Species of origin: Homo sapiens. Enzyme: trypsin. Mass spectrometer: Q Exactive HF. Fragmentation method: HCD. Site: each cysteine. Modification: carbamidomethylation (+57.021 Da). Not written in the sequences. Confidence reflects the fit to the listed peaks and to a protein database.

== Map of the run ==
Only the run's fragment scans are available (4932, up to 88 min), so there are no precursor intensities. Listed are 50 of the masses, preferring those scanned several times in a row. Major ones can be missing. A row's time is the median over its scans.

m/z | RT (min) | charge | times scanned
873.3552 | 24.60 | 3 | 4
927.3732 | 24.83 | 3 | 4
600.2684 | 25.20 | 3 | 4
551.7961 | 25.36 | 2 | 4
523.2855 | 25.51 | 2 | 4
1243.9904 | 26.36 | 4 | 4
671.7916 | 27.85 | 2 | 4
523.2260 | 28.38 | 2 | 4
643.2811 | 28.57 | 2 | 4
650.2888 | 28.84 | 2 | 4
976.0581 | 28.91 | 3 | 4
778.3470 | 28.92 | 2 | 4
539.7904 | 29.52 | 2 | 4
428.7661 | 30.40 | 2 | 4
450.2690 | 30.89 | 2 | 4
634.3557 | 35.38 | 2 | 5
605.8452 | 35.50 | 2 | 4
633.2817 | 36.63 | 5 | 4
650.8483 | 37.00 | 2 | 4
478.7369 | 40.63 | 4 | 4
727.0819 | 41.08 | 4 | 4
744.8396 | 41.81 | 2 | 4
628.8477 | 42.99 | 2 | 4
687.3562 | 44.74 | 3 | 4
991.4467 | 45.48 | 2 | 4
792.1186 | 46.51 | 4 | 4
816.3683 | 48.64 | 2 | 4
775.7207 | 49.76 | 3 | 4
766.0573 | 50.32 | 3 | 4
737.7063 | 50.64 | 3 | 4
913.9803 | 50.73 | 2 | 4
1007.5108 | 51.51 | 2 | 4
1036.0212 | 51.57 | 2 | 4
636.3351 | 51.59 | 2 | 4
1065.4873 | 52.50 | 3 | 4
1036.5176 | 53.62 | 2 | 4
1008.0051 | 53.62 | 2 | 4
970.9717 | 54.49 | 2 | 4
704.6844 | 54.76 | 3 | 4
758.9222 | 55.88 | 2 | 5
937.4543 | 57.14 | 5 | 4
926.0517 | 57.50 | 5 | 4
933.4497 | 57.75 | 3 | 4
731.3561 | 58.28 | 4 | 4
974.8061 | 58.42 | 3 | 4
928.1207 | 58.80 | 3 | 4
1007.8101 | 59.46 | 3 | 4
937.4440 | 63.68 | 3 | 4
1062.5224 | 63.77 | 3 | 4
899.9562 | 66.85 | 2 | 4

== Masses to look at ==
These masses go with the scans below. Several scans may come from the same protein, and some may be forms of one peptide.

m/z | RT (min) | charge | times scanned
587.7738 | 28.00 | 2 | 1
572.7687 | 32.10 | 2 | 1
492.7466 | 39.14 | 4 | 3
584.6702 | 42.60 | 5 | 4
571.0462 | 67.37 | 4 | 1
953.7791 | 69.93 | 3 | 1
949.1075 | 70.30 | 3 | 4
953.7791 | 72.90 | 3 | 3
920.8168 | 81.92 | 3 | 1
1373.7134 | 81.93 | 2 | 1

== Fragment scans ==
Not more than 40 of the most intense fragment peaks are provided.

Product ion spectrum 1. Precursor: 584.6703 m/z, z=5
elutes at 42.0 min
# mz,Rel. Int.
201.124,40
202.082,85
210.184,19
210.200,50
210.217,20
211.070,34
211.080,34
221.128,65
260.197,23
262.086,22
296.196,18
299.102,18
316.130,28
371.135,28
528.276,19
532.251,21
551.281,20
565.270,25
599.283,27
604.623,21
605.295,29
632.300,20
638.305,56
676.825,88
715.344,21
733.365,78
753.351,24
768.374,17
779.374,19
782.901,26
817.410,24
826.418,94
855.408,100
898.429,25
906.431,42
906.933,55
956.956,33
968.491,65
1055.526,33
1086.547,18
Marked peaks: 528.28 [y4] | 779.37 [y6 +NH] | 1086.55 [y9 +GLH] | 676.83 [y11 2+ +HE] | 733.37 [y12 2+ +L] | 782.90 [y13 2+ +V] | 826.42 [y14 2+ +S] | 551.28 [y14 3+] | 906.43 [y15 2+ +C] | 604.62 [y15 3+] | 956.96 [y16 2+ +T] | 638.31 [y16 3+] | 202.08 [b2 +SN] | 898.43 [y7-H2O] | 817.41 [y14-H2O 2+] | 371.14 [b3-NH3] | 262.09 [int TC] | 316.13 [int WE] | 906.93 [y15 2+ isotope]
Shortlist:
- SNWEAGNTFTCSVLHEGLHNHHTE[+14.0157]K [very low]

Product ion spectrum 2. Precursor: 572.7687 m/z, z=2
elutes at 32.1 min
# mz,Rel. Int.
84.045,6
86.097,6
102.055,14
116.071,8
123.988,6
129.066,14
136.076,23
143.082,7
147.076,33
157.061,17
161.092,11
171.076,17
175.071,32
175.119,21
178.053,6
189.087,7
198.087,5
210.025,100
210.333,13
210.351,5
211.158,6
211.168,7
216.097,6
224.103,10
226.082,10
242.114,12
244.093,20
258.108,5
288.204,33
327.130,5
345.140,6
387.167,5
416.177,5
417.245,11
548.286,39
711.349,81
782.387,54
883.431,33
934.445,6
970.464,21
Marked peaks: 175.12 [y1 +R] | 288.20 [y2 +L] | 417.25 [y3 +E] | 548.29 [y4 +M] | 711.35 [y5 +Y] | 883.43 [y7 +AT] | 970.46 [y8 +S] | 175.07 [b2 +SS] | 157.06 [b2-H2O] | 244.09 [b3-H2O] | 416.18 [b5-H2O] | 147.08 [a2] | 84.05 [immonium E-H2O] | 86.10 [immonium L/I] | 102.06 [immonium E] | 136.08 [immonium Y]
Shortlist:
- SSSATYMELR [low]
- SSSTAYMELR [low]
Two adjacent residues could be the other way round.

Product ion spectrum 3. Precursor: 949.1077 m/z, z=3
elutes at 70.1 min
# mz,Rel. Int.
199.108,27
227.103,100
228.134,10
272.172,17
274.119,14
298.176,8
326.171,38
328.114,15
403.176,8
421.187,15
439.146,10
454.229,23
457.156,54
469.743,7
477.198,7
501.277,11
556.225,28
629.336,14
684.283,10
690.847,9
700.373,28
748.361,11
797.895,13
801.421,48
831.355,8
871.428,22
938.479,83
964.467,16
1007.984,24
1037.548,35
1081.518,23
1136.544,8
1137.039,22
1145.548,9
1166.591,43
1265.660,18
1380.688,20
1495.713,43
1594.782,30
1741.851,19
Marked peaks: 272.17 [y2 +PR] | 501.28 [y4 +TQ] | 629.34 [y5 +Q] | 700.37 [y6 +A] | 801.42 [y7 +T] | 938.48 [y8 +H] | 469.74 [y8 2+] | 1037.55 [y9 +V] | 1166.59 [y10 +E] | 1265.66 [y11 +V] | 1380.69 [y12 +D] | 690.85 [y12 2+] | 1495.71 [y13 +D] | 748.36 [y13 2+] | 1594.78 [y14 +V] | 797.90 [y14 2+] | 1741.85 [y15 +F] | 871.43 [y15 2+] | 964.47 [y16 2+ +W] | 1007.98 [y17 2+ +S] | 1081.52 [y18 2+ +F] | 1145.55 [y19 2+ +Q] | 328.11 [b3 +DDP] | 457.16 [b4 +E] | 556.23 [b5 +V] | 684.28 [b6 +Q] | 831.36 [b7 +F] | 1136.54 [y19-H2O 2+] | 1137.04 [y19-NH3 2+] | 439.15 [b4-H2O] | 199.11 [int PE-CO] | 227.10 [int PE] | 228.13 [int VQ] | 274.12 [int SW] | 326.17 [int PEV] | 403.18 [int FSW-H2O] | 421.19 [int FSW] | 454.23 [int PEVQ] | 477.20 [int FVDD]
Shortlist:
- DDPEVQFSWFVDDVEVHTAQTQPR [high]

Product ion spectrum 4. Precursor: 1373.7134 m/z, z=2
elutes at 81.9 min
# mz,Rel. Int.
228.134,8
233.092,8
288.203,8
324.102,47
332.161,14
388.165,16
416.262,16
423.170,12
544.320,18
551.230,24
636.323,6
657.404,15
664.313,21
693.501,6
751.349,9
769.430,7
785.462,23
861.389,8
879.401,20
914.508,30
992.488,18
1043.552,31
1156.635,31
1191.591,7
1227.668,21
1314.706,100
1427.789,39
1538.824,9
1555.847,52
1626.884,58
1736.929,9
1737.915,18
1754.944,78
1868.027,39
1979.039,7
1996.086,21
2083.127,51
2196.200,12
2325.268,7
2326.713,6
Marked peaks: 288.20 [y2 +IR] | 416.26 [y3 +Q] | 544.32 [y4 +Q] | 657.40 [y5 +L] | 785.46 [y6 +Q] | 914.51 [y7 +E] | 1043.55 [y8 +E] | 1156.64 [y9 +L] | 1227.67 [y10 +A] | 1314.71 [y11 +S] | 1427.79 [y12 +I] | 1555.85 [y13 +Q] | 1626.88 [y14 +A] | 1754.94 [y15 +Q] | 1868.03 [y16 +I] | 1996.09 [y17 +Q] | 2083.13 [y18 +S] | 2196.20 [y19 +L] | 324.10 [b2 +YC] | 423.17 [b3 +V] | 551.23 [b4 +Q] | 664.31 [b5 +L] | 751.35 [b6 +S] | 879.40 [b7 +Q] | 992.49 [b8 +I] | 1191.59 [b10 +QA] | 1538.82 [y13-NH3] | 1736.93 [y15-H2O] | 1737.92 [y15-NH3] | 861.39 [b7-H2O] | 636.32 [a5] | 228.13 [int VQ] | 388.17 [int CVQ]
Shortlist:
- YCVQLSQIQAQISALEEQLQQIR [high]

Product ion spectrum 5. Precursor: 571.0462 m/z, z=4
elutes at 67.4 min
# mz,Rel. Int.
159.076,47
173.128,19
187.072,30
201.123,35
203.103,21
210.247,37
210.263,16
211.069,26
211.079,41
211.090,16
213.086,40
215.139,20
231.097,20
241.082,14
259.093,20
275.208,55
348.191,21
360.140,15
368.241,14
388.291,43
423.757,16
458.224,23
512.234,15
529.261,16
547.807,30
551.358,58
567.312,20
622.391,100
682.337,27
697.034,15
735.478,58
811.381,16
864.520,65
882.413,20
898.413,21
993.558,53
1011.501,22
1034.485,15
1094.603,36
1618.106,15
Marked peaks: no ion series assigned
Shortlist: not identified

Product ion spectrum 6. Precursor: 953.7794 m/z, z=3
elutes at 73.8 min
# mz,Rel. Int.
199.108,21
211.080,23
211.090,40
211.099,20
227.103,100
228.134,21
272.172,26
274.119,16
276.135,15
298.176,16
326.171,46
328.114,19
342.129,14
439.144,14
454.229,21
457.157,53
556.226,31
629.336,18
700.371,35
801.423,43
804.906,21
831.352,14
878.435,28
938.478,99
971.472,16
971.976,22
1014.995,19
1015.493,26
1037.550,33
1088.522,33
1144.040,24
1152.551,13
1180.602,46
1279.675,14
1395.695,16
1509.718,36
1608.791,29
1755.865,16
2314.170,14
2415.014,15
Against scan 3, the neutral mass is about 14.02 Da heavier. The peaks in common include that scan's b5, b7, y2, y5, y6, y7, y8 and y9. Shifted by that mass, divided by the ion's charge: that scan's y10 to 1180.60, y11 to 1279.68, y13 to 1509.72, y14 to 1608.79, y14 2+ to 804.91.
Marked peaks: 272.17 [y2 +PR] | 629.34 [y5 +QTQ] | 700.37 [y6 +A] | 801.42 [y7 +T] | 938.48 [y8 +H] | 1037.55 [y9 +V] | 1180.60 [y10 +E[+14.0157]] | 1279.68 [y11 +V] | 1509.72 [y13 +DD] | 1608.79 [y14 +V] | 804.91 [y14 2+] | 1755.87 [y15 +F] | 878.44 [y15 2+] | 971.47 [y16 2+ +W] | 1015.00 [y17 2+ +S] | 1088.52 [y18 2+ +F] | 1152.55 [y19 2+ +Q] | 328.11 [b3 +DDP] | 457.16 [b4 +E] | 556.23 [b5 +V] | 831.35 [b7 +QF] | 1144.04 [y19-NH3 2+] | 439.14 [b4-H2O] | 199.11 [int PE-CO] | 227.10 [int PE] | 228.13 [int VQ] | 274.12 [int SW] | 276.14 [int QF] | 326.17 [int PEV] | 342.13 [int DPE] | 454.23 [int PEVQ] | 971.98 [y16 2+ isotope] | 1015.49 [y17 2+ isotope]
Shortlist:
- DDPEVQFSWFVDDVE[+14.0157]VHTAQTQPR [fairly high]

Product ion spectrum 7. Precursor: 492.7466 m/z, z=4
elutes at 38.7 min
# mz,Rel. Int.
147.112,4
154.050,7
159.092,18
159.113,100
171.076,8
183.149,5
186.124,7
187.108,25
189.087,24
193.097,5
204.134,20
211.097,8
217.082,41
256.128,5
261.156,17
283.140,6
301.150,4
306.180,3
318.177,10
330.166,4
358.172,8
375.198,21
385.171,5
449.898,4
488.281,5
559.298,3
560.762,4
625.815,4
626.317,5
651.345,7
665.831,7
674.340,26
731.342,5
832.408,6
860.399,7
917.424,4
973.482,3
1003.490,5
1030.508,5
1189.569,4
Marked peaks: 375.20 [y3 +AER] | 187.11 [b2 +SV] | 301.15 [b3 +N] | 358.17 [b4 +G] | 283.14 [b3-H2O] | 159.11 [a2]
Shortlist:
- SVNGIPVPPDQLEDMAER selected as M+1 [very low]

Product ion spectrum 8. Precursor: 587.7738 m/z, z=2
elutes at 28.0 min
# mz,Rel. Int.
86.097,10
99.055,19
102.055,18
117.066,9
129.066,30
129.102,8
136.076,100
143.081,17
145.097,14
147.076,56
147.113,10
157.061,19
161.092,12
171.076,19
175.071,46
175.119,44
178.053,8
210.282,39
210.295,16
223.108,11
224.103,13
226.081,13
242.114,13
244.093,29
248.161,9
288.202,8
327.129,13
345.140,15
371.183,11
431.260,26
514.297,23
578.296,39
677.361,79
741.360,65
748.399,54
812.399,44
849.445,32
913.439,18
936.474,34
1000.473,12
Marked peaks: 175.12 [y1 +R] | 288.20 [y2 +L] | 431.26 [y3 +E[+14.0157]] | 578.30 [y4 +M[+15.9949]] | 741.36 [y5 +Y] | 371.18 [y5 2+] | 913.44 [y7 +AT] | 1000.47 [y8 +S] | 175.07 [b2 +SS] | 514.30 [y4-CH4SO] | 677.36 [y5-CH4SO] | 849.45 [y7-CH4SO] | 936.47 [y8-CH4SO] | 157.06 [b2-H2O] | 244.09 [b3-H2O] | 147.08 [a2] | 86.10 [immonium L/I] | 136.08 [immonium Y]
Shortlist:
- SSSATYM[+15.9949]E[+14.0157]LR [low]
- SSSTAYM[+15.9949]E[+14.0157]LR [very low]
Two adjacent residues could be the other way round.

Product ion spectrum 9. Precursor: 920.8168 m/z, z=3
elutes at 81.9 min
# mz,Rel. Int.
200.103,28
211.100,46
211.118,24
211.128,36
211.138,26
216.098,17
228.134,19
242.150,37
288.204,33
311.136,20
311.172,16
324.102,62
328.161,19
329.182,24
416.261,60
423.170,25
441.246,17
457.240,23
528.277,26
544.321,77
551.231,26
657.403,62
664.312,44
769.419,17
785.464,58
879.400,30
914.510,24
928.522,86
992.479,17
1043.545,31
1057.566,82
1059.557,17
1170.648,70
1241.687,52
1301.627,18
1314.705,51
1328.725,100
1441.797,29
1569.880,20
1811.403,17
Relative to scan 4, this peptide measures about 14.02 Da heavier. Recurring here: scan 4's b5, b7, b8, y2, y3, y4, y5 and y6. Moved by the same mass: that scan's y7 to 928.52, y8 to 1057.57, y9 to 1170.65, y10 to 1241.69, y11 to 1328.73.
Marked peaks: 288.20 [y2 +IR] | 416.26 [y3 +Q] | 544.32 [y4 +Q] | 657.40 [y5 +L] | 785.46 [y6 +Q] | 928.52 [y7 +E[+14.0157]] | 1057.57 [y8 +E] | 1170.65 [y9 +L] | 1241.69 [y10 +A] | 1328.73 [y11 +S] | 1441.80 [y12 +I] | 324.10 [b2 +YC] | 423.17 [b3 +V] | 551.23 [b4 +Q] | 664.31 [b5 +L] | 879.40 [b7 +SQ] | 992.48 [b8 +I] | 1301.63 [b11-H2O] | 200.10 [int QA] | 216.10 [int SQ] | 228.13 [int VQ] | 242.15 [int QL] | 311.17 [int QLS-H2O] | 328.16 [int QAQ] | 329.18 [int QLS] | 441.25 [int QIQA] | 457.24 [int QLSQ]
Shortlist:
- YCVQLSQIQAQISALEE[+14.0157]QLQQIR [medium]
- YCVQLSQIQAQISALE[+14.0157]EQLQQIR [very low]
Positional isomers that this scan does not fully resolve.

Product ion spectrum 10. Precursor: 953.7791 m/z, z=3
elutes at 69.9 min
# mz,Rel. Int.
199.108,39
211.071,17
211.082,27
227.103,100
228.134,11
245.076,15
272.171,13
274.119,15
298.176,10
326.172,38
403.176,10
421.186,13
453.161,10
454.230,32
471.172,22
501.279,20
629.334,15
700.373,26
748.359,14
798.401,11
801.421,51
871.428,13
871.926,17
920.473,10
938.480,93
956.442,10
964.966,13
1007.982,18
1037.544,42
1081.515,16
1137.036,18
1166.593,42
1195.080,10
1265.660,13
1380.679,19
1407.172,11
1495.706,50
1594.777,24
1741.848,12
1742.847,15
Marked peaks: no ion series assigned
Shortlist: no peptide assigned

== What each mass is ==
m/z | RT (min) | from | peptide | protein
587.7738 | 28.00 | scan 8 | SSSATYM[+15.9949]E[+14.0157]LR (uncertain) | -
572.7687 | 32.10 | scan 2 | SSSATYMELR (uncertain) | -
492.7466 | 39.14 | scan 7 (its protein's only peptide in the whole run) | SVNGIPVPPDQLEDMAER selected as M+1 (only a guess) | SYNE1, if the peptide is right (rests on one peptide)
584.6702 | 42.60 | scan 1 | SNWEAGNTFTCSVLHEGLHNHHTE[+14.0157]K (only a guess) | -
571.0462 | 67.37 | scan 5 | unassigned | -
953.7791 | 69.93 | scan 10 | unassigned | -
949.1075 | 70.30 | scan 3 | DDPEVQFSWFVDDVEVHTAQTQPR | -
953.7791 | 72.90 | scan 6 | DDPEVQFSWFVDDVE[+14.0157]VHTAQTQPR | -
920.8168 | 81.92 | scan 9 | YCVQLSQIQAQISALEE[+14.0157]QLQQIR (site uncertain) | KRT10 (or a close relative), a contaminant
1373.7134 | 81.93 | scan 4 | YCVQLSQIQAQISALEEQLQQIR | KRT10 (or a close relative), a contaminant